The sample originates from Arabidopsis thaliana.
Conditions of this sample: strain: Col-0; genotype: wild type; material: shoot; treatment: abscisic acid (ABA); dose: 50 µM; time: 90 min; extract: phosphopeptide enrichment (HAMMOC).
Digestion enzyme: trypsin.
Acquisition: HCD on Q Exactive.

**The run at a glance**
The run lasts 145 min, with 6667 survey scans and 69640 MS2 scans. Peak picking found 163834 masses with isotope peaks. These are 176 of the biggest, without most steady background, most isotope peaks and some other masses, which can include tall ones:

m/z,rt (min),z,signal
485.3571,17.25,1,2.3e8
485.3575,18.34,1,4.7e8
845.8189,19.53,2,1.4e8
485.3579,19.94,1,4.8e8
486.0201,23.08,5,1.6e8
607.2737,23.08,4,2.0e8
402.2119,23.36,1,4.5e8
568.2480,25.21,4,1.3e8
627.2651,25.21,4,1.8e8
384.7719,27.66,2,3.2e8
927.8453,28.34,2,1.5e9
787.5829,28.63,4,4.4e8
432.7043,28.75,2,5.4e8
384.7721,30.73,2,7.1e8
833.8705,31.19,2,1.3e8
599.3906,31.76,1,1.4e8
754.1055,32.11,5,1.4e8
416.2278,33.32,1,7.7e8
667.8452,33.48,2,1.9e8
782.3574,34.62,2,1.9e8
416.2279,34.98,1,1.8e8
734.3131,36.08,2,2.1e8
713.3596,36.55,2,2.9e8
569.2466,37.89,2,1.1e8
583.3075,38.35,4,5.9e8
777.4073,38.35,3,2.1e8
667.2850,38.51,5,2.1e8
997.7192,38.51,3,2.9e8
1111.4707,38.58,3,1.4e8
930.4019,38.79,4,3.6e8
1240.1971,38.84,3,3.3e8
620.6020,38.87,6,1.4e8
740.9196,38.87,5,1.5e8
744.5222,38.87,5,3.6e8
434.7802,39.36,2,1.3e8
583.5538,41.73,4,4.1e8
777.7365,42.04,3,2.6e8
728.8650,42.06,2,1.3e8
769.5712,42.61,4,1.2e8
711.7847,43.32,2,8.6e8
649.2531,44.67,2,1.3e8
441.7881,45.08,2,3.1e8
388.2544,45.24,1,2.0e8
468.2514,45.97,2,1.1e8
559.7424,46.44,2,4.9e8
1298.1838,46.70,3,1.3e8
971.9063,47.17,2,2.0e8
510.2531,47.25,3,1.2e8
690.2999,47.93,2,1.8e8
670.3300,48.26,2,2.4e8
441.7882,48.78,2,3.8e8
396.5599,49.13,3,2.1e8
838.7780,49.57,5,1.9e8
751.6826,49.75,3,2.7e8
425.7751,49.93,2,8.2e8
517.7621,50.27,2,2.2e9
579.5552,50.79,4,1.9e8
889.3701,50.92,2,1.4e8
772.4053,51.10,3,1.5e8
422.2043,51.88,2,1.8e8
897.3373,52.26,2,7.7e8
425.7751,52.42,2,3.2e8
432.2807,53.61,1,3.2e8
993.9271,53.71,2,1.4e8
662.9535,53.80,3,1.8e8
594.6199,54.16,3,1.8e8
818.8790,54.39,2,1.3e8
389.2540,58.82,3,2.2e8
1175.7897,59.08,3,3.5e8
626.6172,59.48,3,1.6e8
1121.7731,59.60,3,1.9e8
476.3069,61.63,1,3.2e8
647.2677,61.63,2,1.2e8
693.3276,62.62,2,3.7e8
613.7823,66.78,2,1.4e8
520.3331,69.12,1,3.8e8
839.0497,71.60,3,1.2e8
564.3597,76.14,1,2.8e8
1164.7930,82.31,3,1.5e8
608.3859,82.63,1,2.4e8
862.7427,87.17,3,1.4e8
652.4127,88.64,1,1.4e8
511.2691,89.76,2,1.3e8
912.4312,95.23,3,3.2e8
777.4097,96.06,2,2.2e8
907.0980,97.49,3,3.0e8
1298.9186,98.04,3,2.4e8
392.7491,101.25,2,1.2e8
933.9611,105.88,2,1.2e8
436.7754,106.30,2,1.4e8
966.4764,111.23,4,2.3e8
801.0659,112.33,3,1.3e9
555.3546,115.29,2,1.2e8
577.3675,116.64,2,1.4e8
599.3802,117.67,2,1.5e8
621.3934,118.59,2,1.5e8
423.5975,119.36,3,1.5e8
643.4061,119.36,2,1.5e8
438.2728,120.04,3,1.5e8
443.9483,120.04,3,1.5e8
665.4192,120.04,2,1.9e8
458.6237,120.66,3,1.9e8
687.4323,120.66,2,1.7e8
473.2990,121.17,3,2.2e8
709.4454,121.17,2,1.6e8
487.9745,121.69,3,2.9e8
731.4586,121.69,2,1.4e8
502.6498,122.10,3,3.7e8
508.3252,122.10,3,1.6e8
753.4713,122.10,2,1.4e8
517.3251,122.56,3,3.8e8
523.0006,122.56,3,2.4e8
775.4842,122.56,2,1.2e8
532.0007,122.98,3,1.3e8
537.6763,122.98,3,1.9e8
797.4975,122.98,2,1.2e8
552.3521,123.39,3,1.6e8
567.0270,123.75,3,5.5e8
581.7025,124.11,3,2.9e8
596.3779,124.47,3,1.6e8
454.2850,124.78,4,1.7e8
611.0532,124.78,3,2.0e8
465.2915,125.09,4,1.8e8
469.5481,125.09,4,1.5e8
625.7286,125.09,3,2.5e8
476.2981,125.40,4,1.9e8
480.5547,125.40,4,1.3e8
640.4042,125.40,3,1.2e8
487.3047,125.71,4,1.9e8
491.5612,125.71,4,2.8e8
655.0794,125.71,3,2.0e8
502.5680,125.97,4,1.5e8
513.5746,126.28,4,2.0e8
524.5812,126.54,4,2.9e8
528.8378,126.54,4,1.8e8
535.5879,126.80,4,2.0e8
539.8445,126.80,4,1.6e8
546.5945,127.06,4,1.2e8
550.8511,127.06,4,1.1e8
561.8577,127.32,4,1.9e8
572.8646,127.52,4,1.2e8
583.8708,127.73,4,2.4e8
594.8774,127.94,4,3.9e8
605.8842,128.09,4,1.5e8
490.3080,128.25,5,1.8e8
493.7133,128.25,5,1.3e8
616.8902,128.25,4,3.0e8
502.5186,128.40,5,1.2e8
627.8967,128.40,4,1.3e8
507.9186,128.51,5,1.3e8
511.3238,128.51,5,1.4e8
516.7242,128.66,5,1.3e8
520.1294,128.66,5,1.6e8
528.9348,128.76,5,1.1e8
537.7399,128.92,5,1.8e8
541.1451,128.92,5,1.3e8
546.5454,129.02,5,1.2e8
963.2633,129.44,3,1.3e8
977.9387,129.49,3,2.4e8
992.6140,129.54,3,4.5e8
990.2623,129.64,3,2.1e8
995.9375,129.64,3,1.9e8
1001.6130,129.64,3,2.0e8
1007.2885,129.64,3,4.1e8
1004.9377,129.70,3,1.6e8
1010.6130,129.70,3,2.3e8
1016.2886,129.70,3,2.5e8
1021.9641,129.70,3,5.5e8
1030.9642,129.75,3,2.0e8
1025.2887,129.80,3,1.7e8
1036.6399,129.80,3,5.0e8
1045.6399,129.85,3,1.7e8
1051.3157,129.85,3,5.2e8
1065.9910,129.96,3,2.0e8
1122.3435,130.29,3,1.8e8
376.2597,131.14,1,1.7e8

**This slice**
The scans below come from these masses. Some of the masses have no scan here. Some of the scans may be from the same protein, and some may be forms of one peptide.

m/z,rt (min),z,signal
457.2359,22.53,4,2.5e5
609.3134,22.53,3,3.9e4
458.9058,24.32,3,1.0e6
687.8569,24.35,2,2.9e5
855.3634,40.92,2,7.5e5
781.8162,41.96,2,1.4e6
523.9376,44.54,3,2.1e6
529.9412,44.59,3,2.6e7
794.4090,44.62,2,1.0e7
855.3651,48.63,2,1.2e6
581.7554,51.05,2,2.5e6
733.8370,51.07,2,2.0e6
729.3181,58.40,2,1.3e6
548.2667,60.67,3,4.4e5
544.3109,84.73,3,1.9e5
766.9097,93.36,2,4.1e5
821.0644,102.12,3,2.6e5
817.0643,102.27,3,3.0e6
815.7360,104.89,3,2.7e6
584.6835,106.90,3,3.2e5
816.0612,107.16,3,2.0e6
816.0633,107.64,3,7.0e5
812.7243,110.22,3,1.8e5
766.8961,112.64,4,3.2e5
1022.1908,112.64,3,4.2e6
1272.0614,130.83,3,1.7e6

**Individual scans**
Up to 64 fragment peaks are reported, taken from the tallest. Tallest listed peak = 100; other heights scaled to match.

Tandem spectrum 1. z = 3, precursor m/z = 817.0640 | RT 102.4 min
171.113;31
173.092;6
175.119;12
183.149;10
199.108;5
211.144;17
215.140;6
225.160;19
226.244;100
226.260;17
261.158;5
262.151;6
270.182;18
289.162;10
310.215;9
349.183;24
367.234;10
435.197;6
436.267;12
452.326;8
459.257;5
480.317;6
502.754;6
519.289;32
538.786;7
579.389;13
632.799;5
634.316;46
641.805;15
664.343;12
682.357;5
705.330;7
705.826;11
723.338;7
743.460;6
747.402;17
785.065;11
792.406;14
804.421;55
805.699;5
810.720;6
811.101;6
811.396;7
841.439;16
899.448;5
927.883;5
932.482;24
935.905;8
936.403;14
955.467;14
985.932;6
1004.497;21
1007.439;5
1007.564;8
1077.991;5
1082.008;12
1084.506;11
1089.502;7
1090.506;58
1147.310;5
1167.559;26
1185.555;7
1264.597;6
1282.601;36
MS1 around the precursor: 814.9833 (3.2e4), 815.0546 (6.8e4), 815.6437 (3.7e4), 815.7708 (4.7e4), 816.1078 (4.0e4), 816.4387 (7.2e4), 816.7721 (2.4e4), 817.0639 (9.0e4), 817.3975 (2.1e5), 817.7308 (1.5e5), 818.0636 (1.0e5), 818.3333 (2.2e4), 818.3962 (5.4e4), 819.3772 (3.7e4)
Proposed peptide: GLVPLVGSNNESW(kyn)C(cam)QGLDGLSSR
Reliability: 0.85
Alternative assignments: other (prob. 0.15)
What each peak is: 171.113 (b2) | 175.119 (y1) | 183.149 (int PL-28) | 211.144 (int PL) | 262.151 (y2) | 270.182 (b3) | 310.215 (int LVP) | 349.183 (y3) | 367.234 (b4) | 452.326 (a5) | 480.317 (b5) | 519.289 (y5) | 579.389 (b6) | 634.316 (y6) | 747.402 (y7) | 804.421 (y8) | 811.396 (p-17^3) | 932.482 (y9) | 935.905 (y17^2) | 936.403 (y17^2 isotope) | 1090.506 (y20^2)

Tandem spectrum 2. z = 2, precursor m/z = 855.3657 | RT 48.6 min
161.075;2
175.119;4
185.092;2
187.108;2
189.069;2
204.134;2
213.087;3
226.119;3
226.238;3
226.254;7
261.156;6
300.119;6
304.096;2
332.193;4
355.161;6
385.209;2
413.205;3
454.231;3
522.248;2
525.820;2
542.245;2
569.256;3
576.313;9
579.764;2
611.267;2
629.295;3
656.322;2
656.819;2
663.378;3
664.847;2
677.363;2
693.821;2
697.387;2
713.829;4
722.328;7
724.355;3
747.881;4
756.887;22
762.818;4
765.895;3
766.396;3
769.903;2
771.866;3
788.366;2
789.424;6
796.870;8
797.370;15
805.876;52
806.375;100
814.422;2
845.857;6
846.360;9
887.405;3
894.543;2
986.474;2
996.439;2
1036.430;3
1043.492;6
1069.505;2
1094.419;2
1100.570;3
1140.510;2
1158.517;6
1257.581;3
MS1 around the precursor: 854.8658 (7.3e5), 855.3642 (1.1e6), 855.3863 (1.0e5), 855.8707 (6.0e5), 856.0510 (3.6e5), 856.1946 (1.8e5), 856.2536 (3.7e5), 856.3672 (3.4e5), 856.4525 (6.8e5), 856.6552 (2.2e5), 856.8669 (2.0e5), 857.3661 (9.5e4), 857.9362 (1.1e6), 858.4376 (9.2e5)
Proposed peptide: S(ph)VGEVDGGDHTPFAGGK
Reliability: 0.99
Alternative assignments: none found
What each peak is: 187.108 (y2-17) | 204.134 (y2) | 226.119 (b3-98) | 261.156 (y3) | 332.193 (y4) | 355.161 (b4-98) | 385.209 (int VGEV) | 454.231 (b5-98) | 522.248 (y11^2) | 569.256 (b6-98) | 576.313 (y6) | 579.764 (y12^2) | 629.295 (y13^2) | 677.363 (y7) | 693.821 (y14^2) | 722.328 (y15^2) | 771.866 (y16^2) | 806.375 (p-98^2) | 814.422 (y8) | 846.360 (p-18^2) | 986.474 (y10) | 1036.430 (b11-98) | 1043.492 (y11) | 1140.510 (y12-18) | 1158.517 (y12) | 1257.581 (y13)

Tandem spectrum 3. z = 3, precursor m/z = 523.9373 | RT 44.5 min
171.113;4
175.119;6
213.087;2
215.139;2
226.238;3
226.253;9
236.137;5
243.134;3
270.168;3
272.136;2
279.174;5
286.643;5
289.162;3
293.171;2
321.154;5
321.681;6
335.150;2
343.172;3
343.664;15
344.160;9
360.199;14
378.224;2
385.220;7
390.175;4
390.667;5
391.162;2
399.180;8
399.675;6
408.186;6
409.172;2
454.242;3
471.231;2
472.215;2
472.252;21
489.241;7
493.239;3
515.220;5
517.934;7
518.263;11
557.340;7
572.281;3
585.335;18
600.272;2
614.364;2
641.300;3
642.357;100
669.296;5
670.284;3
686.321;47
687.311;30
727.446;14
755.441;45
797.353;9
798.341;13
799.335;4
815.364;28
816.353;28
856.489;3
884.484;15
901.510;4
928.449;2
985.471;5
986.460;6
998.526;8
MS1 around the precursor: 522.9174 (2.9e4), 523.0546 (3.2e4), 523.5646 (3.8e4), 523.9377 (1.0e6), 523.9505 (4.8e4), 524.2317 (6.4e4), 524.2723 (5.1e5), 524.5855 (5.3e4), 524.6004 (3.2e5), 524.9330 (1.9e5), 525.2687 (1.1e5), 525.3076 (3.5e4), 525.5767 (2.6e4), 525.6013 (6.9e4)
Proposed peptide: RLDSIGLENT(-h2o)EANR
Reliability: 0.90
Alternative assignments: none found
What each peak is: 171.113 (int IG) | 175.119 (y1) | 213.087 (int T(-h2o)E) | 215.139 (int LE-28) | 243.134 (int LE) | 272.136 (y2-17) | 286.643 (y5^2) | 289.162 (y2) | 293.171 (b5^2) | 321.681 (b6^2) | 335.150 (y6-17^2) | 343.172 (y3-17) | 343.664 (y6^2) | 360.199 (y3) | 378.224 (b7^2) | 385.220 (b3) | 399.180 (y7-18^2) | 399.675 (y7-17^2) | 408.186 (y7^2) | 454.242 (b4-18) | 471.231 (y4-18) | 472.215 (y4-17) | 472.252 (b4) | 489.241 (y4) | 493.239 (y9^2) | 517.934 (p-18^3) | 518.263 (p-17^3) | 557.340 (a5) | 572.281 (y5) | 585.335 (b5) | 614.364 (a6) | 642.357 (b6) | 669.296 (y6-17) | 686.321 (y6) | 727.446 (a7) | 755.441 (b7) | 797.353 (y7-18) | 798.341 (y7-17) | 815.364 (y7) | 856.489 (a8) | 884.484 (b8) | 928.449 (y8) | 985.471 (y9) | 998.526 (b9)

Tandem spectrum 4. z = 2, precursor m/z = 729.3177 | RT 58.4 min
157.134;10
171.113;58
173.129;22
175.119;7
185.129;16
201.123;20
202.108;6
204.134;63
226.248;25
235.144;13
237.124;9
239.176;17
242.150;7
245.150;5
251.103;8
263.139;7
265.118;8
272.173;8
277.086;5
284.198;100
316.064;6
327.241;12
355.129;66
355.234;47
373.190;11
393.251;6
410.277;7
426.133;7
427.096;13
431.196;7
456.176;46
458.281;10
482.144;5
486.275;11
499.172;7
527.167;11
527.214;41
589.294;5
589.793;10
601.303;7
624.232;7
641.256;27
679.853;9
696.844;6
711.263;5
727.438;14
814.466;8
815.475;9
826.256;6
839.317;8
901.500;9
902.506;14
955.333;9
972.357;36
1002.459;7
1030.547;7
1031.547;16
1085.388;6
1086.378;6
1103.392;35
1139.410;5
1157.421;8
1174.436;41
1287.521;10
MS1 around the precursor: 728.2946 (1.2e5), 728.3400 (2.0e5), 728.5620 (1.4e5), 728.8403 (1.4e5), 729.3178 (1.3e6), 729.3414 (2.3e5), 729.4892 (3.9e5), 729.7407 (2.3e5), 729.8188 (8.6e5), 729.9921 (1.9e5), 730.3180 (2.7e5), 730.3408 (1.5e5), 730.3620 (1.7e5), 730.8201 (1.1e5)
Proposed peptide: GILAMDESNATC(triox)GK
Reliability: 0.90
Alternative assignments: none found
What each peak is: 157.134 (int LA-28) | 171.113 (b2) | 185.129 (int LA) | 204.134 (y2) | 284.198 (b3) | 327.241 (a4) | 355.129 (y3) | 355.234 (b4) | 431.196 (int LAMD) | 456.176 (y4) | 458.281 (a5) | 486.275 (b5) | 527.214 (y5) | 601.303 (b6) | 624.232 (y6-17) | 641.256 (y6) | 711.263 (y7-17) | 839.317 (y8-18) | 955.333 (y9-17) | 972.357 (y9) | 1002.459 (b10) | 1085.388 (y10-18) | 1086.378 (y10-17) | 1103.392 (y10) | 1174.436 (y11) | 1287.521 (y12)

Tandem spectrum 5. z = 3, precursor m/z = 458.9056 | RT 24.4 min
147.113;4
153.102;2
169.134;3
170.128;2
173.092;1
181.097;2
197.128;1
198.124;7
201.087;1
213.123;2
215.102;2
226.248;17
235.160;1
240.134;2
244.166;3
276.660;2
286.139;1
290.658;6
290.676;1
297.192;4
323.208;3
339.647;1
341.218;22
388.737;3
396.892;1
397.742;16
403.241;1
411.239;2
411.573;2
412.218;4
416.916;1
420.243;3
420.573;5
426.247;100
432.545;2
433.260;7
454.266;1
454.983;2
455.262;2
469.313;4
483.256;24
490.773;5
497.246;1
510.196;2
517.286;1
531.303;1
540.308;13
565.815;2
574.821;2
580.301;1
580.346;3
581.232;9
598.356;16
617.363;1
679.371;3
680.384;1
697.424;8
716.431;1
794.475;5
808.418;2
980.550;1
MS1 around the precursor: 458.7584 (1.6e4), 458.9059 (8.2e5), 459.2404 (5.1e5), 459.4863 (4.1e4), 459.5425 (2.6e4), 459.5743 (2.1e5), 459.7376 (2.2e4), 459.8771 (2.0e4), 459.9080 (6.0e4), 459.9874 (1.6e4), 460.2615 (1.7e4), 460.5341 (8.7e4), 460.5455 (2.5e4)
Proposed peptide: S(ph)KVDAPVEKPPK
Reliability: 0.99
Alternative assignments: none found
What each peak is: 147.113 (y1) | 169.134 (int PV-28) | 197.128 (int PV) | 198.124 (b2-98) | 215.102 (int VD) | 235.160 (y4^2) | 244.166 (y2) | 286.139 (int VDA) | 290.658 (b6-98^2) | 290.676 (y5-18^2) | 297.192 (b3-98) | 323.208 (y3-18) | 339.647 (b6^2) | 341.218 (y3) | 388.737 (y7-18^2) | 397.742 (y7^2) | 403.241 (y11^3) | 412.218 (b4-98) | 426.247 (p-98^3) | 433.260 (y8^2) | 454.266 (int PVEK) | 469.313 (y4) | 483.256 (b5-98) | 490.773 (y9^2) | 510.196 (b4) | 517.286 (b10-98^2) | 531.303 (y10-18^2) | 540.308 (y10^2) | 565.815 (b11-98^2) | 580.346 (y5-18) | 581.232 (b5) | 598.356 (y5) | 679.371 (b7-98) | 697.424 (y6) | 794.475 (y7) | 808.418 (b8-98) | 980.550 (y9)

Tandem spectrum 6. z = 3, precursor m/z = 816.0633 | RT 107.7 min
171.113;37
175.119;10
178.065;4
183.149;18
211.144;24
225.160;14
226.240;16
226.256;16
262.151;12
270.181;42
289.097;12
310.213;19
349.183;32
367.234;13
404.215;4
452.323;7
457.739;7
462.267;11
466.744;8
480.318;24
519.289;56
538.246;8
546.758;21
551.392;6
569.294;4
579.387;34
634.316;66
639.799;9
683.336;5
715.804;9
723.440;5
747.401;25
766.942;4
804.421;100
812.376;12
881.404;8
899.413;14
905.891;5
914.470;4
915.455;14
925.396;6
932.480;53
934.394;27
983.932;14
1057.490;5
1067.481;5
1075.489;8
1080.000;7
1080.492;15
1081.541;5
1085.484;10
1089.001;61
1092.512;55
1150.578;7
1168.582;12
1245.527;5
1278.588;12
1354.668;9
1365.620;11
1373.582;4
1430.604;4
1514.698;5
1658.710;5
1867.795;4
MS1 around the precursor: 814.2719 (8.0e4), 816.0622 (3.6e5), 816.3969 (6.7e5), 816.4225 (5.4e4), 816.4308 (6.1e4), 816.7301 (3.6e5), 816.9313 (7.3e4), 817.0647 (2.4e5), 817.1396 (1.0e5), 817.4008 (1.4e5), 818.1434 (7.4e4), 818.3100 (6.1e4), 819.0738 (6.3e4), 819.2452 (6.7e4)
Relative to scan 1, this peptide measures about 3.00 Da lighter. Shared peaks include that scan's y1, y2, y3, y5, y6, y7, y8 and y9. Shifted by that mass, divided by the ion's charge: that scan's y17^2 to 934.394, y20^2 to 1089.001.
Proposed peptide: GLVPLVGSN(deam)NESWC(cam)QGLDGLSSR
Reliability: 0.55
Alternative assignments: GLVPLVGSNN(deam)ESWC(cam)QGLDGLSSR (prob. 0.45)
What each peak is for the first candidate: 171.113 (b2) | 175.119 (y1) | 183.149 (int PL-28) | 211.144 (int PL) | 262.151 (y2) | 270.181 (b3) | 289.097 (int C(cam)Q) | 310.213 (int LVP) | 349.183 (y3) | 367.234 (b4) | 452.323 (a5) | 457.739 (y9-18^2) | 462.267 (y4) | 466.744 (y9^2) | 480.318 (b5) | 519.289 (y5) | 538.246 (y10-17^2) | 546.758 (y10^2) | 551.392 (a6) | 569.294 (int PLVGSN(deam)) | 579.387 (b6) | 634.316 (y6) | 639.799 (y11^2) | 723.440 (b8) | 747.401 (y7) | 804.421 (y8) | 905.891 (y16^2) | 914.470 (y9-18) | 915.455 (y9-17) | 925.396 (y17-18^2) | 932.480 (y9) | 934.394 (y17^2) | 983.932 (y18^2) | 1075.489 (y10-17) | 1080.000 (y20-18^2) | 1080.492 (y20-17^2) | 1089.001 (y20^2) | 1092.512 (y10) | 1150.578 (b12-18) | 1168.582 (b12) | 1278.588 (y11) | 1354.668 (b13) | 1365.620 (y12) | 1514.698 (b14) | 1867.795 (y17)

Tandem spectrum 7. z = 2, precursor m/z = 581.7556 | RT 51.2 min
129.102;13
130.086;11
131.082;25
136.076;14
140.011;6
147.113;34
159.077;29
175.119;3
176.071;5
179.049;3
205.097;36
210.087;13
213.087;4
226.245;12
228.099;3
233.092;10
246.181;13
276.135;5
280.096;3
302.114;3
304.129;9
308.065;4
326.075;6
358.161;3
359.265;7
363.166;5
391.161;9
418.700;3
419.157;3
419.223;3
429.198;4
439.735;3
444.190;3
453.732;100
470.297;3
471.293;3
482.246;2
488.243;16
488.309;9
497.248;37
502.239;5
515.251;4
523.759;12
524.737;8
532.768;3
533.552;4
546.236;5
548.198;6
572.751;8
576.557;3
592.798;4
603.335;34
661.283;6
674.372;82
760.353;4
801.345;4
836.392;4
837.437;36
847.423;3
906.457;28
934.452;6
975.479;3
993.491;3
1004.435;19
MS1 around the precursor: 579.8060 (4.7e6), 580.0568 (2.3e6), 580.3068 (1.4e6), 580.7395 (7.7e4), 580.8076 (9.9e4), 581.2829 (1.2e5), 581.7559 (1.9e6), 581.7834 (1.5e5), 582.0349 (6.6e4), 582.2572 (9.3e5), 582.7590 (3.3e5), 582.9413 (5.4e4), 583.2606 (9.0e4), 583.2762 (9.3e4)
Proposed peptide: ASS(ph)YADELVK
Reliability: 0.99
Alternative assignments: none found
What each peak is: 129.102 (y1-18) | 130.086 (y1-17) | 131.082 (a2) | 136.076 (Y immonium) | 147.113 (y1) | 159.077 (b2) | 228.099 (b3-98) | 246.181 (y2) | 308.065 (b3-18) | 326.075 (b3) | 358.161 (int DEL) | 359.265 (y3) | 391.161 (b4-98) | 419.223 (y7^2) | 429.198 (int ADEL) | 453.732 (y8-98^2) | 470.297 (y4-18) | 488.309 (y4) | 497.248 (y9-98^2) | 532.768 (p-98^2) | 546.236 (y9^2) | 572.751 (p-18^2) | 603.335 (y5) | 674.372 (y6) | 837.437 (y7) | 906.457 (y8-98) | 993.491 (y9-98) | 1004.435 (y8)

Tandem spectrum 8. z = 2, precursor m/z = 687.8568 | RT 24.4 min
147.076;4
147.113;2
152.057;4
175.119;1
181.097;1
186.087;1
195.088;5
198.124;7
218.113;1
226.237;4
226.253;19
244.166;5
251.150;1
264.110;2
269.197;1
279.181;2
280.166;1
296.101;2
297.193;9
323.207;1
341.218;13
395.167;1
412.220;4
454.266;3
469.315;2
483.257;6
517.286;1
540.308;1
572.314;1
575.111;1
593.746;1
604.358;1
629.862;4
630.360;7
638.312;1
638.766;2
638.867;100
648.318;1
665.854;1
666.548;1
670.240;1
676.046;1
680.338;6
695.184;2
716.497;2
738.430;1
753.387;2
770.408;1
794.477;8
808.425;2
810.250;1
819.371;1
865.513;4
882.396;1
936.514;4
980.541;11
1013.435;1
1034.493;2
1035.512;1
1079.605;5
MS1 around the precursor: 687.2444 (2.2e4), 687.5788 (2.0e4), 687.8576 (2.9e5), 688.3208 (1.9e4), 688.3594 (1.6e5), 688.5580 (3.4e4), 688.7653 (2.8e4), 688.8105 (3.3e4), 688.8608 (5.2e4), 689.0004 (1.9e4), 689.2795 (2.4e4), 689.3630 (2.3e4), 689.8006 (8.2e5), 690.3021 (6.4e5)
Same neutral mass as scan 5, in a different charge state and at about the same time. Recurring here: that scan's y1, y2, y3, y4, y7, y9 and y10^2.
Proposed peptide: S(ph)KVDAPVEKPPK
Reliability: 0.99
Alternative assignments: none found
What each peak is: 147.113 (y1) | 198.124 (b2-98) | 244.166 (y2) | 296.101 (b2) | 297.193 (b3-98) | 323.207 (y3-18) | 341.218 (y3) | 395.167 (b3) | 412.220 (b4-98) | 454.266 (int PVEK) | 469.315 (y4) | 483.257 (b5-98) | 517.286 (b10-98^2) | 540.308 (y10^2) | 604.358 (y11^2) | 638.867 (p-98^2) | 794.477 (y7) | 808.425 (b8-98) | 865.513 (y8) | 936.514 (b9-98) | 980.541 (y9) | 1034.493 (b9) | 1079.605 (y10)

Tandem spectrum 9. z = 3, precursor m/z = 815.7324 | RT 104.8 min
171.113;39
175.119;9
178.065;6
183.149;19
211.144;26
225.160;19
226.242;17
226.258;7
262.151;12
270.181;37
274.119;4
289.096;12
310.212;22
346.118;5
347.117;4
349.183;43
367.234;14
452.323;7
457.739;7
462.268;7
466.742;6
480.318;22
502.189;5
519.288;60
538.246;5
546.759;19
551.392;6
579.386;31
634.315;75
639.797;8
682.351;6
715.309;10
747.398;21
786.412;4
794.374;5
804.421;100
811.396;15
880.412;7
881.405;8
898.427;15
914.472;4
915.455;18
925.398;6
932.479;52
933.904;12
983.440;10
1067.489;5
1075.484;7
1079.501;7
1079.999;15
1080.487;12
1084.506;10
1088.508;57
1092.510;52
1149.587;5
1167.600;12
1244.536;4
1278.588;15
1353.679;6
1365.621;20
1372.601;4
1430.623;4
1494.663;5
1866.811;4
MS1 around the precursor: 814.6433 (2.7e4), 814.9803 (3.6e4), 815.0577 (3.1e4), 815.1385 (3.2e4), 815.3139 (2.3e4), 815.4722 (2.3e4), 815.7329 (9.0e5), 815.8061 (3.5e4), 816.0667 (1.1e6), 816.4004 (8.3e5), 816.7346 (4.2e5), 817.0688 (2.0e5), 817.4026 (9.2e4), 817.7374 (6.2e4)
Compared with scan 1, this peptide measures about 3.99 Da lighter. Recurring here: that scan's y1, y2, y3, y5, y6, y7, y8 and y9. Moved by the same mass, divided by the ion's charge: that scan's y17^2 to 933.904, y20^2 to 1088.508.
Proposed peptide: GLVPLVGSNNESWC(cam)QGLDGLSSR
Reliability: 0.99
Alternative assignments: none found
What each peak is: 171.113 (b2) | 175.119 (y1) | 183.149 (int PL-28) | 211.144 (int PL) | 262.151 (y2) | 270.181 (b3) | 274.119 (int SW) | 289.096 (int C(cam)Q) | 310.212 (int LVP) | 346.118 (int C(cam)QG) | 347.117 (int WC(cam)) | 349.183 (y3) | 367.234 (b4) | 452.323 (a5) | 457.739 (y9-18^2) | 462.268 (y4) | 466.742 (y9^2) | 480.318 (b5) | 519.288 (y5) | 538.246 (y10-17^2) | 546.759 (y10^2) | 551.392 (a6) | 579.386 (b6) | 634.315 (y6) | 639.797 (y11^2) | 747.398 (y7) | 786.412 (y8-18) | 804.421 (y8) | 914.472 (y9-18) | 915.455 (y9-17) | 925.398 (y17-17^2) | 932.479 (y9) | 933.904 (y17^2) | 983.440 (y18^2) | 1075.484 (y10-17) | 1079.501 (y20-18^2) | 1079.999 (y20-17^2) | 1088.508 (y20^2) | 1092.510 (y10) | 1149.587 (b12-18) | 1167.600 (b12) | 1278.588 (y11) | 1353.679 (b13) | 1365.621 (y12) | 1494.663 (y13) | 1866.811 (y17)

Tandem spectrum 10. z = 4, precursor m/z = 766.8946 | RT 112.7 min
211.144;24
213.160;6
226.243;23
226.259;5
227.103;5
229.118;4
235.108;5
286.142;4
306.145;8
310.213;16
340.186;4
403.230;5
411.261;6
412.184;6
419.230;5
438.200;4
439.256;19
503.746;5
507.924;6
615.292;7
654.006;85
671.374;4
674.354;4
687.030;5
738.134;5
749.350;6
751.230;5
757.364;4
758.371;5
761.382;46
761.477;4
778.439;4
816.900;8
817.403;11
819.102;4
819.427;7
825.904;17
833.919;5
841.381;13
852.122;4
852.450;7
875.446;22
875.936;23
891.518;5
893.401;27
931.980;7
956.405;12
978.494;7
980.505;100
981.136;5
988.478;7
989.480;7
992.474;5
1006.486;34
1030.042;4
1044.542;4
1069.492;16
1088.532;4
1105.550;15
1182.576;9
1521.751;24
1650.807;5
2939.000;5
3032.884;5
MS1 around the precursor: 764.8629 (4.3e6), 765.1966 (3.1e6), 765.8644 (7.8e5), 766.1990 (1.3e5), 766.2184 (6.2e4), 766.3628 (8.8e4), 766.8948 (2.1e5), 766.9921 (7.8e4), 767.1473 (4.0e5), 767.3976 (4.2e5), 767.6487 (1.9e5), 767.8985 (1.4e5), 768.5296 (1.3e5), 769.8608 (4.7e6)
Proposed peptide: YAAISQDSGLVPIVEPEILLDGEHDIDR
Reliability: 0.99
Alternative assignments: none found
What each peak is: 211.144 (int PI) | 213.160 (int LV) | 227.103 (int EP) | 229.118 (int VE) | 235.108 (b2) | 286.142 (int LDG) | 306.145 (b3) | 310.213 (int LVP) | 340.186 (int PEI) | 403.230 (y3) | 419.230 (b4) | 439.256 (int PIVE) | 507.924 (y13^3) | 654.006 (y17^3) | 687.030 (y18^3) | 749.350 (b7) | 761.382 (y13^2) | 816.900 (y14-18^2) | 817.403 (y14-18^2 isotope) | 825.904 (y14^2) | 841.381 (y7) | 893.401 (b9) | 931.980 (y16^2) | 956.405 (y8) | 978.494 (a10) | 980.505 (y17^2) | 988.478 (b10-18) | 989.480 (b10-18 isotope) | 1006.486 (b10) | 1030.042 (y18^2) | 1069.492 (y9) | 1088.532 (b11-17) | 1105.550 (b11) | 1182.576 (y10) | 1521.751 (y13) | 1650.807 (y14)

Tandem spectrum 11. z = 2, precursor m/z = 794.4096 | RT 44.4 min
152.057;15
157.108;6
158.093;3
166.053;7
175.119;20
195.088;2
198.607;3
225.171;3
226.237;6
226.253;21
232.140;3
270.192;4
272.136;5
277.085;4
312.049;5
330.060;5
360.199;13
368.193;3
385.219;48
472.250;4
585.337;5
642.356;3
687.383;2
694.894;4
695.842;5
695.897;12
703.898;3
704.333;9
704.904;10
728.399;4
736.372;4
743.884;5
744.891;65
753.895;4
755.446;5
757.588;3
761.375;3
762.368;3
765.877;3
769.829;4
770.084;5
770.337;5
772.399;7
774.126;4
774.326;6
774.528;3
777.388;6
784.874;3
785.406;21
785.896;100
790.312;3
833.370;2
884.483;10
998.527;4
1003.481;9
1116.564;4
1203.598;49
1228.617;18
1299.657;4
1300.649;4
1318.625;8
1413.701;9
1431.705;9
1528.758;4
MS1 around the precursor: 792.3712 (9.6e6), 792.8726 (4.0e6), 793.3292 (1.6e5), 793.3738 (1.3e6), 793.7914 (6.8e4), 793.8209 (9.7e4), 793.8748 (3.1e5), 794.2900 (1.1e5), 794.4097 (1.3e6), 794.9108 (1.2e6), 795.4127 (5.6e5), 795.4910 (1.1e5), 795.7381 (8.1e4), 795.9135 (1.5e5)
Compared with scan 3, the neutral mass is about 18.01 Da heavier. Shared peaks include scan 3's b4, b5, b6, b7, b8, b9, y1 and y3. Moved by the same mass: scan 3's y6 to 704.333, y7 to 833.370, y9 to 1003.481.
Proposed peptide: RLDSIGLENTEANR
Reliability: 0.99
Alternative assignments: none found
What each peak is: 157.108 (y1-18) | 158.093 (y1-17) | 175.119 (y1) | 270.192 (b2) | 272.136 (y2-17) | 360.199 (y3) | 368.193 (b3-17) | 385.219 (b3) | 472.250 (b4) | 585.337 (b5) | 642.356 (b6) | 704.333 (y6) | 755.446 (b7) | 785.406 (p-18^2) | 785.896 (p-17^2) | 833.370 (y7) | 884.483 (b8) | 998.527 (b9) | 1003.481 (y9) | 1116.564 (y10) | 1203.598 (y11) | 1228.617 (b11) | 1299.657 (b12) | 1318.625 (y12) | 1413.701 (b13) | 1431.705 (y13)

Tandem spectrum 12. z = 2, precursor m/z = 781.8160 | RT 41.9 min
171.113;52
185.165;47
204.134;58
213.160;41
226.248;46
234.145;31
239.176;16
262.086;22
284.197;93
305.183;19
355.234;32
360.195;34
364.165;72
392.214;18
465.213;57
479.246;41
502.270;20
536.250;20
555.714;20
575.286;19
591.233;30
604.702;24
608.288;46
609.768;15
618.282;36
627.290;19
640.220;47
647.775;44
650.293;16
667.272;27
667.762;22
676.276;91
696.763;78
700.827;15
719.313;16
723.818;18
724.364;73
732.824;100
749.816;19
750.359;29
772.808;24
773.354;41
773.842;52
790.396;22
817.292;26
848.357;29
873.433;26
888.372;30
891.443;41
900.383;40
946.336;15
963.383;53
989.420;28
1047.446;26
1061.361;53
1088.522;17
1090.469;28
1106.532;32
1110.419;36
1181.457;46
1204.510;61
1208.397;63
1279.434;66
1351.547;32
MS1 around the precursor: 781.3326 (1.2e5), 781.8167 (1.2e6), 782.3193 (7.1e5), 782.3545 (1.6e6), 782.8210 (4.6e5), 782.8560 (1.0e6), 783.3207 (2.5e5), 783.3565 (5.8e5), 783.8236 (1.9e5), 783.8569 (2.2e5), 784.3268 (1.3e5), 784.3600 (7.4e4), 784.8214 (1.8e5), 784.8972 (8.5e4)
Compared with scan 4, this peptide measures about 105.00 Da heavier. Recurring here: that scan's b2, b3, b4 and y2. Shifted by that mass: scan 4's y10 to 1208.397, y11 to 1279.434.
Proposed peptide: GILAM(ox)DES(ph)NATC(cam)GK
Reliability: 0.99
Alternative assignments: none found
What each peak is: 171.113 (b2) | 204.134 (y2) | 262.086 (int TC(cam)) | 284.197 (b3) | 355.234 (b4) | 364.165 (y3) | 465.213 (y4) | 502.270 (b5) | 536.250 (y5) | 555.714 (y10-98^2) | 591.233 (y11-98^2) | 604.702 (y10^2) | 640.220 (y11^2) | 647.775 (y12-98^2) | 650.293 (y6) | 696.763 (y12^2) | 719.313 (y7-98) | 732.824 (p-98^2) | 749.816 (p-64^2) | 772.808 (p-18^2) | 817.292 (y7) | 848.357 (y8-98) | 946.336 (y8) | 963.383 (y9-98) | 1061.361 (y9) | 1110.419 (y10-98) | 1181.457 (b11-18) | 1208.397 (y10) | 1279.434 (y11)

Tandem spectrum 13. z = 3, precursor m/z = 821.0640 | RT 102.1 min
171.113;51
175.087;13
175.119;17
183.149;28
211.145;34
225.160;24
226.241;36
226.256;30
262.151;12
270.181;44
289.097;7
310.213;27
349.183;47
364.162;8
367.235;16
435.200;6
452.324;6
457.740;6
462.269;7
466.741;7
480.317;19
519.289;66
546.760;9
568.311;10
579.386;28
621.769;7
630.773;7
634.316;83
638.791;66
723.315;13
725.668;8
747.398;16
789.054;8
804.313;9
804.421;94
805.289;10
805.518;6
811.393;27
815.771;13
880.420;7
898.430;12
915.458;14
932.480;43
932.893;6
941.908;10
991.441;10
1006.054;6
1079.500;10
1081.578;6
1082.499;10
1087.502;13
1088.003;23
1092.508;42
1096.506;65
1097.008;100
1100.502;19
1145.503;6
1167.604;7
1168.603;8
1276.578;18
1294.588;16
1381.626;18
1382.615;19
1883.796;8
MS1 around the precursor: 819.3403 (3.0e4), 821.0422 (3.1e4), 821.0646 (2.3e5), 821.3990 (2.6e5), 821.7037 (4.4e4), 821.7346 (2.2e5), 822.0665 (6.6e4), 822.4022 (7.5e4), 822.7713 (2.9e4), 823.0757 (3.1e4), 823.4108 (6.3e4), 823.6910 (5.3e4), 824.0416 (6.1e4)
Compared with scan 9, the neutral mass is about 15.99 Da heavier. Recurring here: that scan's y5, y6, y7, y8, y9, y9^2, y10 and y10^2. Shifted by that mass, divided by the ion's charge: scan 9's y11 to 1294.588, y12 to 1381.626, y17^2 to 941.908, y18^2 to 991.441, y20^2 to 1096.506.
Proposed peptide: GLVPLVGSNNESW(ox)C(cam)QGLDGLSSR
Reliability: 0.90
Alternative assignments: none found
What each peak is: 171.113 (b2) | 175.119 (y1) | 183.149 (int PL-28) | 211.145 (int PL) | 262.151 (y2) | 270.181 (b3) | 289.097 (int C(cam)Q) | 310.213 (int LVP) | 349.183 (y3) | 367.235 (b4) | 452.324 (a5) | 457.740 (y9-18^2) | 462.269 (y4) | 466.741 (y9^2) | 480.317 (b5) | 519.289 (y5) | 546.760 (y10^2) | 568.311 (int PLVGSN) | 579.386 (b6) | 634.316 (y6) | 638.791 (y11-18^2) | 747.398 (y7) | 804.421 (y8) | 915.458 (y9-17) | 932.480 (y9) | 932.893 (y17-18^2) | 941.908 (y17^2) | 991.441 (y18^2) | 1087.502 (y20-18^2) | 1088.003 (y20-17^2) | 1092.508 (y10) | 1096.506 (y20^2) | 1097.008 (y20^2 isotope) | 1167.604 (b12) | 1168.603 (b12 isotope) | 1276.578 (y11-18) | 1294.588 (y11) | 1381.626 (y12)

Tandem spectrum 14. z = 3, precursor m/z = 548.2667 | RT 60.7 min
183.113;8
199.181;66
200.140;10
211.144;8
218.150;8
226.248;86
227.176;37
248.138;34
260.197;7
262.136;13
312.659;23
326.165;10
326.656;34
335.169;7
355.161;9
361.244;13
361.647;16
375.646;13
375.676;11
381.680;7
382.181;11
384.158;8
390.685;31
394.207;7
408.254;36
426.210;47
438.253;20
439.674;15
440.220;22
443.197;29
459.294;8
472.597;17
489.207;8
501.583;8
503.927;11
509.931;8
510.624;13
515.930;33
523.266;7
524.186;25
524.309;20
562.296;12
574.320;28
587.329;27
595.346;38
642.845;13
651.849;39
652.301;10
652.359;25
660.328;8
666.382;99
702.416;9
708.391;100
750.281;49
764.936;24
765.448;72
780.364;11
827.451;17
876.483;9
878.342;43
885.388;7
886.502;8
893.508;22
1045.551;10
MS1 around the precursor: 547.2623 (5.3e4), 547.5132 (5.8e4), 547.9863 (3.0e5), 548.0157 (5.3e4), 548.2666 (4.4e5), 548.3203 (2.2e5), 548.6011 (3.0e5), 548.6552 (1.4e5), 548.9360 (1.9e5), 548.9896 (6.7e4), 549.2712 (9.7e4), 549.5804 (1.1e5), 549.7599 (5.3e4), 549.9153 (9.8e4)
Proposed peptide: DRAT(ph)PEQVAAYTLK
Reliability: 0.99
Alternative assignments: none found
What each peak is: 260.197 (y2) | 262.136 (b5-98^2) | 326.656 (b6-98^2) | 355.161 (int PEQ) | 361.244 (y3) | 375.646 (b6^2) | 390.685 (b7-98^2) | 426.210 (b4-98) | 438.253 (y8-18^2) | 439.674 (b7^2) | 440.220 (b8-98^2) | 489.207 (b8^2) | 523.266 (b5-98) | 524.186 (b4) | 524.309 (y4) | 595.346 (y5) | 652.301 (b6-98) | 666.382 (y6) | 750.281 (b6) | 765.448 (y7) | 780.364 (b7-98) | 876.483 (y8-17) | 878.342 (b7) | 893.508 (y8)
Looks chimeric with: LLIEKDDLKDVAAAK, 3+, precursor 547.99. Ions: 218.150 (y2) | 227.176 (b2) | 459.294 (y5) | 574.320 (y6) | 702.416 (y7) | 827.451 (b7) | 1045.551 (y10)

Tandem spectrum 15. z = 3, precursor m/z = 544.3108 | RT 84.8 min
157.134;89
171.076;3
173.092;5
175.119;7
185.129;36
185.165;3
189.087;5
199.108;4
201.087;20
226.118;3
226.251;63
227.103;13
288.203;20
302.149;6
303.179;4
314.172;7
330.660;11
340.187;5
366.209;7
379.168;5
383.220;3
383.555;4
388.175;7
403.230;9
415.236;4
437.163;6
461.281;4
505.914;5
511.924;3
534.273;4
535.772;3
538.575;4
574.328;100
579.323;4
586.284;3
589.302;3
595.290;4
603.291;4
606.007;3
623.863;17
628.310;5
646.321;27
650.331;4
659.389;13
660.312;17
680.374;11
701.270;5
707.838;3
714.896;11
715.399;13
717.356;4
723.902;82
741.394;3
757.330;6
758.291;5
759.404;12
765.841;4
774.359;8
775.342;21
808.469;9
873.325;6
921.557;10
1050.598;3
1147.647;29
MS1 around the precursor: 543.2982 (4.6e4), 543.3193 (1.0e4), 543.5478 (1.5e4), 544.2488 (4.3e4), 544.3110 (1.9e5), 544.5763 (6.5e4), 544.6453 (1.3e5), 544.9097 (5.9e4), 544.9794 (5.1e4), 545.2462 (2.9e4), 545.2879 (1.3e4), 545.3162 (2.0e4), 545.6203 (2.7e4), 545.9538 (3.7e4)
Proposed peptide: AIEAVPELKTYLGAR
Reliability: 0.99
Alternative assignments: none found
What each peak is: 157.134 (a2) | 173.092 (int EA-28) | 175.119 (y1) | 185.129 (b2) | 199.108 (int PE-28) | 201.087 (int EA) | 227.103 (int PE) | 303.179 (y3) | 314.172 (b3) | 340.187 (int PEL) | 461.281 (y8^2) | 574.328 (y10^2) | 579.323 (y5) | 623.863 (y11^2) | 680.374 (y6) | 714.896 (y13-18^2) | 715.399 (y13-18^2 isotope) | 723.902 (y13^2) | 808.469 (y7) | 921.557 (y8) | 1050.598 (y9) | 1147.647 (y10)

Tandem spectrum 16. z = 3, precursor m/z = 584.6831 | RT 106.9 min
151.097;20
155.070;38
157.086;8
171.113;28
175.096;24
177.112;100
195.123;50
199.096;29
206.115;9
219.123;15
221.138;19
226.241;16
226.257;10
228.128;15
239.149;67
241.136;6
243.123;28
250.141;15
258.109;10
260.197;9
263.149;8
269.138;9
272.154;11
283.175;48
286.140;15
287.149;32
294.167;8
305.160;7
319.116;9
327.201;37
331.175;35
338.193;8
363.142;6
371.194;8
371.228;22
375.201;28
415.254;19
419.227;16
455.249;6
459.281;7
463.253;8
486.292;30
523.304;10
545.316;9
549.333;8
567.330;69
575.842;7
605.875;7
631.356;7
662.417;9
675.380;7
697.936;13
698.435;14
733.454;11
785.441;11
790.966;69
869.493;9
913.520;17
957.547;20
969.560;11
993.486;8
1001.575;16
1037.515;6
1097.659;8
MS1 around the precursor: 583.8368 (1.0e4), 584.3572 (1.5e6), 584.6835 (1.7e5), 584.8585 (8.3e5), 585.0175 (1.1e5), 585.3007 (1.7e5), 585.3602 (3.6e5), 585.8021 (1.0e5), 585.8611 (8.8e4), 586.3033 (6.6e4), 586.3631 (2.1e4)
Proposed peptide: AVDAALIKAIEAVPELK selected as M+1
Reliability: 0.99
Alternative assignments: none found
What each peak is: 171.113 (b2) | 195.123 (y3^2) | 258.109 (int DAA) | 260.197 (y2) | 286.140 (b3) | 371.194 (int DAAL) | 371.228 (y3-18) | 486.292 (y4) | 549.333 (y10^2) | 605.875 (y11^2) | 662.417 (y12^2) | 697.936 (y13^2) | 698.435 (y13^2 isotope) | 733.454 (y14^2) | 785.441 (y7) | 790.966 (y15^2) | 969.560 (y9) | 1097.659 (y10)

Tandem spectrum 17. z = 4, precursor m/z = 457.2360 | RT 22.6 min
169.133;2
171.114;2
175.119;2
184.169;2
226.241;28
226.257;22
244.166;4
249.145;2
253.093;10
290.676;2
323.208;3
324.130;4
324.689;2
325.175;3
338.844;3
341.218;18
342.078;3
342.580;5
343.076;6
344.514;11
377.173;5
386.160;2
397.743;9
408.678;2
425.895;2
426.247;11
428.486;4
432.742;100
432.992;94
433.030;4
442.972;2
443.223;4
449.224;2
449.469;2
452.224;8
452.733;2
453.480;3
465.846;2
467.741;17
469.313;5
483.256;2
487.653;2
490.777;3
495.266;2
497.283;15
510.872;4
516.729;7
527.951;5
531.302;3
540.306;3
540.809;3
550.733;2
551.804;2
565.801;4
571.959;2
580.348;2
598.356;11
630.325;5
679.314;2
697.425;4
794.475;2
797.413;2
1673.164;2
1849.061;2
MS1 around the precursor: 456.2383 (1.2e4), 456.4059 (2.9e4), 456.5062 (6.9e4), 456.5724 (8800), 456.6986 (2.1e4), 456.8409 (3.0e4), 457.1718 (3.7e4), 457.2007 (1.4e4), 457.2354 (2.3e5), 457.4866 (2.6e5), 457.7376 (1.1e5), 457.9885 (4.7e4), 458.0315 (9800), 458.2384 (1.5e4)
Compared with scan 8, the neutral mass is about 451.22 Da heavier. The peaks in common include scan 8's y2, y3, y4, y7 and y10^2.
Proposed peptide: HDAKS(ph)KVDAPVEKPPK
Reliability: 0.99
Alternative assignments: none found
What each peak is: 171.114 (y3^2) | 244.166 (y2) | 253.093 (b2) | 290.676 (y5-18^2) | 323.208 (y3-18) | 324.130 (b3) | 325.175 (b6-98^2) | 341.218 (y3) | 377.173 (b10^3) | 397.743 (y7^2) | 432.742 (p-98^4) | 432.992 (p-98^4 isotope) | 452.224 (b4) | 452.733 (p-18^4) | 467.741 (b9-98^2) | 469.313 (y4) | 490.777 (y9^2) | 516.729 (b9^2) | 531.302 (y10-18^2) | 540.306 (y10^2) | 540.809 (y10^2 isotope) | 565.801 (b11-98^2) | 580.348 (y5-18) | 598.356 (y5) | 630.325 (b12-98^2) | 679.314 (b12^2) | 697.425 (y6) | 794.475 (y7)

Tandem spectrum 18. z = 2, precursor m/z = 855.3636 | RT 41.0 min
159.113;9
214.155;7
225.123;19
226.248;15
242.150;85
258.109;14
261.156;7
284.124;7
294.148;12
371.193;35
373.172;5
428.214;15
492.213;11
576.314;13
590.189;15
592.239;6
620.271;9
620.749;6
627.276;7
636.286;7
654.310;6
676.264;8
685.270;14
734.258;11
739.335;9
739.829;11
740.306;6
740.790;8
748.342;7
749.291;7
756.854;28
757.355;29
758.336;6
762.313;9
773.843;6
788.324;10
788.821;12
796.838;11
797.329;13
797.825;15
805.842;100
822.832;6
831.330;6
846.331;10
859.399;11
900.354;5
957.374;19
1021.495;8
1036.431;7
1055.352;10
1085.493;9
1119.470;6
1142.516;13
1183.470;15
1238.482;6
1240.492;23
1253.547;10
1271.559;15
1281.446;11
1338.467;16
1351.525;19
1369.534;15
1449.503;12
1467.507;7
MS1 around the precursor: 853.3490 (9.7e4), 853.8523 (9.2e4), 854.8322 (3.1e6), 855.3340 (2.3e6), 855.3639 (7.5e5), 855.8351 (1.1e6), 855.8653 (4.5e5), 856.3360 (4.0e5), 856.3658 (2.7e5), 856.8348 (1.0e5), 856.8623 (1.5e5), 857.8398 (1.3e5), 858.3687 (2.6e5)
Proposed peptide: SVGEVDGGDHT(ph)PFAGGK
Reliability: 0.90
Alternative assignments: none found
What each peak is: 159.113 (a2) | 261.156 (y3) | 373.172 (b4) | 576.314 (y6) | 740.306 (y7-17) | 762.313 (y15^2) | 1036.431 (b11-98) | 1238.482 (y12)

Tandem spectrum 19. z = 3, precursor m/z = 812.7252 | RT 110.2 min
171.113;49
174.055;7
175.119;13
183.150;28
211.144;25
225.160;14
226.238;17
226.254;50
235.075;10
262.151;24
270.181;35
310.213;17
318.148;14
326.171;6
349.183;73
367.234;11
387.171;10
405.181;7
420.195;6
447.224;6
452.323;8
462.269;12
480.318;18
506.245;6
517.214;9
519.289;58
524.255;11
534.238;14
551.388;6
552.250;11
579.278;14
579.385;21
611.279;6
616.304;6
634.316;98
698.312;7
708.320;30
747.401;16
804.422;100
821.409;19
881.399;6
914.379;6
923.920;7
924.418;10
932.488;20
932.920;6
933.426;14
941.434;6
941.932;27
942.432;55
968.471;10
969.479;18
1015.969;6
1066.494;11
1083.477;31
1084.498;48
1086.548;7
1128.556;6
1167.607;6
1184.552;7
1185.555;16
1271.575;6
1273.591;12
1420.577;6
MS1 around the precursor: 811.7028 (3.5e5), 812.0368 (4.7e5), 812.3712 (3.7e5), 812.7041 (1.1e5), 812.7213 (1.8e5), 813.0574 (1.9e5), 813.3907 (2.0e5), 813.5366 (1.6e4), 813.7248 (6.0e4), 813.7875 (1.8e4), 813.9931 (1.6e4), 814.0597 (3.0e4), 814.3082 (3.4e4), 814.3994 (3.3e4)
Against scan 9, the neutral mass is about 9.02 Da lighter. The peaks in common include scan 9's y2, y3, y4, y5, y6, y7, y8 and y9. Shifted by that mass: that scan's y10 to 1083.477.
Proposed peptide: GLVPLVGSNNESWC(triox)QGLDGLSSR
Reliability: 0.90
Alternative assignments: none found
What each peak is: 171.113 (b2) | 175.119 (y1) | 183.150 (int PL-28) | 211.144 (int PL) | 262.151 (y2) | 270.181 (b3) | 310.213 (int LVP) | 349.183 (y3) | 367.234 (b4) | 452.323 (a5) | 462.269 (y4) | 480.318 (b5) | 519.289 (y5) | 551.388 (a6) | 579.385 (b6) | 616.304 (y6-18) | 634.316 (y6) | 747.401 (y7) | 804.422 (y8) | 932.488 (y9) | 1083.477 (y10) | 1167.607 (b12)

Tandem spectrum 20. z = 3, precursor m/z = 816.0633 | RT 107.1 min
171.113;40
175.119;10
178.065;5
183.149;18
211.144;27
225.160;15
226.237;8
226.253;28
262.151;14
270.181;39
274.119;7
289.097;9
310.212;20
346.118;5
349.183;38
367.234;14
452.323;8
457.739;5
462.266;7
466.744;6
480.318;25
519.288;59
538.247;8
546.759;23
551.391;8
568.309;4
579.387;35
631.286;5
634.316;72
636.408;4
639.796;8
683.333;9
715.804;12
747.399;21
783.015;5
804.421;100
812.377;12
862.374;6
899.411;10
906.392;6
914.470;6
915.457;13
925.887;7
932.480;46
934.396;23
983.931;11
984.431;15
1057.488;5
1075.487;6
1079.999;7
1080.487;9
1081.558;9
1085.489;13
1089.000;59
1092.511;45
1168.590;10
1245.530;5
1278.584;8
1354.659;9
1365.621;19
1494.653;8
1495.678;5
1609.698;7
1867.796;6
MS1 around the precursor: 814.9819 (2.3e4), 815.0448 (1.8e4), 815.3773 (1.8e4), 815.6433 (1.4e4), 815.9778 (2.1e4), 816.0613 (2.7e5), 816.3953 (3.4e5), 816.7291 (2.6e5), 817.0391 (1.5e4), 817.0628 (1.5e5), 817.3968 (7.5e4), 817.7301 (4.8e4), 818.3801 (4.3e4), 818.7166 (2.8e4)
Relative to scan 9, this peptide measures about 0.99 Da heavier. The peaks in common include that scan's y9, y9^2, y10, y10^2, y11, y11^2, y12 and y13. Shifted by that mass, divided by the ion's charge: scan 9's b12 to 1168.590, b13 to 1354.659, y17 to 1867.796, y17^2 to 934.396, y18^2 to 983.931.
Proposed peptide: GLVPLVGSNN(deam)ESWC(cam)QGLDGLSSR
Reliability: 0.65
Alternative assignments: GLVPLVGSN(deam)NESWC(cam)QGLDGLSSR (prob. 0.35)
What each peak is for the first candidate: 171.113 (b2) | 175.119 (y1) | 183.149 (int PL-28) | 211.144 (int PL) | 262.151 (y2) | 270.181 (b3) | 274.119 (int SW) | 289.097 (int C(cam)Q) | 310.212 (int LVP) | 346.118 (int C(cam)QG) | 349.183 (y3) | 367.234 (b4) | 452.323 (a5) | 457.739 (y9-18^2) | 462.266 (y4) | 466.744 (y9^2) | 480.318 (b5) | 519.288 (y5) | 538.247 (y10-17^2) | 546.759 (y10^2) | 551.391 (a6) | 568.309 (int PLVGSN) | 579.387 (b6) | 631.286 (y11-17^2) | 634.316 (y6) | 636.408 (b7) | 639.796 (y11^2) | 747.399 (y7) | 804.421 (y8) | 862.374 (y15^2) | 914.470 (y9-18) | 915.457 (y9-17) | 925.887 (y17-17^2) | 932.480 (y9) | 934.396 (y17^2) | 983.931 (y18^2) | 984.431 (y18^2 isotope) | 1075.487 (y10-17) | 1079.999 (y20-18^2) | 1080.487 (y20-17^2) | 1081.558 (b11) | 1089.000 (y20^2) | 1092.511 (y10) | 1168.590 (b12) | 1278.584 (y11) | 1354.659 (b13) | 1365.621 (y12) | 1494.653 (y13) | 1609.698 (y14) | 1867.796 (y17)

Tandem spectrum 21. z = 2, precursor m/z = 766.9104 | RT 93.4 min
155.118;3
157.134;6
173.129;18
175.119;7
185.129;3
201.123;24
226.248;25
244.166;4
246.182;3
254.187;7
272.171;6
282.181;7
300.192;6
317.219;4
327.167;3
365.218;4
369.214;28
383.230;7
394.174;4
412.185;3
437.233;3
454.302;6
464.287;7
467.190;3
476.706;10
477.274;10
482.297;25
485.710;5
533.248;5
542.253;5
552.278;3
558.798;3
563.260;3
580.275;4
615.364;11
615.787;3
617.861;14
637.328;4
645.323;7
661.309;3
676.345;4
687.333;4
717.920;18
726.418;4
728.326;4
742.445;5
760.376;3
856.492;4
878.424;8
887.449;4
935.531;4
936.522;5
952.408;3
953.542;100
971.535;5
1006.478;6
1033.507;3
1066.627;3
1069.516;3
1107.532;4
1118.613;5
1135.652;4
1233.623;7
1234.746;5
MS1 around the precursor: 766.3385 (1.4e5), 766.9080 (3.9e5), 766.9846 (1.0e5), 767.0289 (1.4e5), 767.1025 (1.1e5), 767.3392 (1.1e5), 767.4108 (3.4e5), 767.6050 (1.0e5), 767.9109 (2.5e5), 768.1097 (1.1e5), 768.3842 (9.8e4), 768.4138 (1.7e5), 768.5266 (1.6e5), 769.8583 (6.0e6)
Proposed peptide: TVVS(ph)IPNGPSALAVK
Reliability: 0.99
Alternative assignments: none found
What each peak is: 157.134 (int AL-28) | 173.129 (a2) | 185.129 (int AL) | 201.123 (b2) | 246.182 (y2) | 282.181 (b3-18) | 300.192 (b3) | 317.219 (y3) | 369.214 (b4-98) | 467.190 (b4) | 477.274 (y10^2) | 482.297 (b5-98) | 552.278 (a5) | 580.275 (b5) | 617.861 (y13-98^2) | 717.920 (p-98^2) | 742.445 (y8) | 856.492 (y9) | 935.531 (y10-18) | 936.522 (y10-17) | 953.542 (y10) | 1066.627 (y11) | 1118.613 (b12-98) | 1135.652 (y12-98) | 1233.623 (y12)

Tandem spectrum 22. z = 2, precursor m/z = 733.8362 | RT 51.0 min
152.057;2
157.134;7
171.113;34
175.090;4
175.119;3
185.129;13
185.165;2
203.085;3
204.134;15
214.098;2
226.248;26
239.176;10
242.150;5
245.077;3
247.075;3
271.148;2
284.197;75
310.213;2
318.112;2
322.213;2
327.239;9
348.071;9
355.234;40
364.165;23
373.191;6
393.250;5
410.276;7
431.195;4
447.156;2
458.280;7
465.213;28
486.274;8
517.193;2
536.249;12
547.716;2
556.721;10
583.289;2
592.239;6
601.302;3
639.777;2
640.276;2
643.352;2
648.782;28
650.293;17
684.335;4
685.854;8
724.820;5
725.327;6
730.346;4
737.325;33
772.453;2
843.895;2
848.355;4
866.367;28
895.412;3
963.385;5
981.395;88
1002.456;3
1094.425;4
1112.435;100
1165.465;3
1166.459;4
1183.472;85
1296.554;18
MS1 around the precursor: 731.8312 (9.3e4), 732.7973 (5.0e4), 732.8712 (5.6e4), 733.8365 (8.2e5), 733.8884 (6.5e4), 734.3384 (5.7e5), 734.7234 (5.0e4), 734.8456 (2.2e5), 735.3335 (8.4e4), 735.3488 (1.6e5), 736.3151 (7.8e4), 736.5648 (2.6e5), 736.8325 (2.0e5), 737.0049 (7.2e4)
Relative to scan 4, this peptide measures about 9.04 Da heavier. The peaks in common include that scan's b2, b3, b4, b5, b6, b10 and y2. Shifted by that mass: that scan's y3 to 364.165, y4 to 465.213, y5 to 536.249, y6 to 650.293, y9 to 981.395.
Proposed peptide: GILAMDESNATC(cam)GK
Reliability: 0.99
Alternative assignments: none found
What each peak is: 157.134 (int LA-28) | 171.113 (b2) | 175.090 (int AM-28) | 185.129 (int LA) | 203.085 (int AM) | 204.134 (y2) | 245.077 (int DE) | 247.075 (int MD) | 284.197 (b3) | 318.112 (int AMD) | 327.239 (a4) | 355.234 (b4) | 364.165 (y3) | 431.195 (int LAMD) | 447.156 (int AMDE) | 458.280 (a5) | 465.213 (y4) | 486.274 (b5) | 536.249 (y5) | 547.716 (y10-18^2) | 556.721 (y10^2) | 583.289 (b6-18) | 592.239 (y11^2) | 601.302 (b6) | 639.777 (y12-18^2) | 640.276 (y12-18^2 isotope) | 648.782 (y12^2) | 650.293 (y6) | 725.327 (p-17^2) | 730.346 (b7) | 737.325 (y7) | 848.355 (y8-18) | 866.367 (y8) | 963.385 (y9-18) | 981.395 (y9) | 1002.456 (b10) | 1094.425 (y10-18) | 1112.435 (y10) | 1165.465 (y11-18) | 1166.459 (y11-18 isotope) | 1183.472 (y11) | 1296.554 (y12)

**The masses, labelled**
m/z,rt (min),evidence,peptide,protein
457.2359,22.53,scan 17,HDAKS(ph)KVDAPVEKPPK,RPL6B (or a close relative)
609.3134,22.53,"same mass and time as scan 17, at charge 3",HDAKS(ph)KVDAPVEKPPK,RPL6B (or a close relative)
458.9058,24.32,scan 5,S(ph)KVDAPVEKPPK,RPL6B (or a close relative)
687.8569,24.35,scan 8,S(ph)KVDAPVEKPPK,RPL6B (or a close relative)
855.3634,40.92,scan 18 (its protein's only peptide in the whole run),SVGEVDGGDHT(ph)PFAGGK,hypothetical protein (A0A178UGH0) (rests on one peptide)
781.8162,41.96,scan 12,GILAM(ox)DES(ph)NATC(cam)GK,FBA2
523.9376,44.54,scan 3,RLDSIGLENT(-h2o)EANR,FBA2
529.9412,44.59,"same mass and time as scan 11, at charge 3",RLDSIGLENTEANR,FBA2
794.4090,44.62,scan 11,RLDSIGLENTEANR,FBA2
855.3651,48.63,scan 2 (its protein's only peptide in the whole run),S(ph)VGEVDGGDHTPFAGGK,hypothetical protein (A0A178UGH0) (rests on one peptide)
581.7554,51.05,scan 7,ASS(ph)YADELVK,FBA2
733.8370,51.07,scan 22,GILAMDESNATC(cam)GK,FBA2
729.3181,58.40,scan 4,GILAMDESNATC(triox)GK,FBA2
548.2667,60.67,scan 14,DRAT(ph)PEQVAAYTLK,FBA2
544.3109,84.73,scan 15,AIEAVPELKTYLGAR,RPL6B (or a close relative)
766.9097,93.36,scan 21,TVVS(ph)IPNGPSALAVK,FBA2 (or a close relative)
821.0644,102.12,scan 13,GLVPLVGSNNESW(ox)C(cam)QGLDGLSSR,FBA2
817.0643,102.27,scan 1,GLVPLVGSNNESW(kyn)C(cam)QGLDGLSSR,FBA2
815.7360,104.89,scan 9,GLVPLVGSNNESWC(cam)QGLDGLSSR,FBA2
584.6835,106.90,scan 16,AVDAALIKAIEAVPELK selected as M+1,RPL6B (or a close relative)
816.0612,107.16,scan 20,GLVPLVGSNN(deam)ESWC(cam)QGLDGLSSR (site uncertain),FBA2
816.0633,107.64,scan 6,GLVPLVGSN(deam)NESWC(cam)QGLDGLSSR (site uncertain),FBA2
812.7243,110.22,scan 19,GLVPLVGSNNESWC(triox)QGLDGLSSR,FBA2
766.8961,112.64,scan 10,YAAISQDSGLVPIVEPEILLDGEHDIDR,FBA2
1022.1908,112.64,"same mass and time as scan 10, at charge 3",YAAISQDSGLVPIVEPEILLDGEHDIDR,FBA2
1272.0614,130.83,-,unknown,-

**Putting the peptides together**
- Scans 1, 3, 4, 6, 7, 9, 10, 11, 12, 13, 14, 19, 20, 21 and 22: 7 peptides of Fructose-bisphosphate aldolase 2, chloroplastic (FBA2, Q944G9). These scans cover residues 48-57, 68-95, 150-172, 188-202, 211-238 and 279-292 of its 398 residues. 1 of the peptides could also come from a close relative.
- Scans 5, 8, 15, 16 and 17: 4 peptides of Large ribosomal subunit protein eL6y (RPL6B, Q9C9C6). These scans cover residues 48-63 and 197-219 of its 233 residues. Each could also come from a close relative.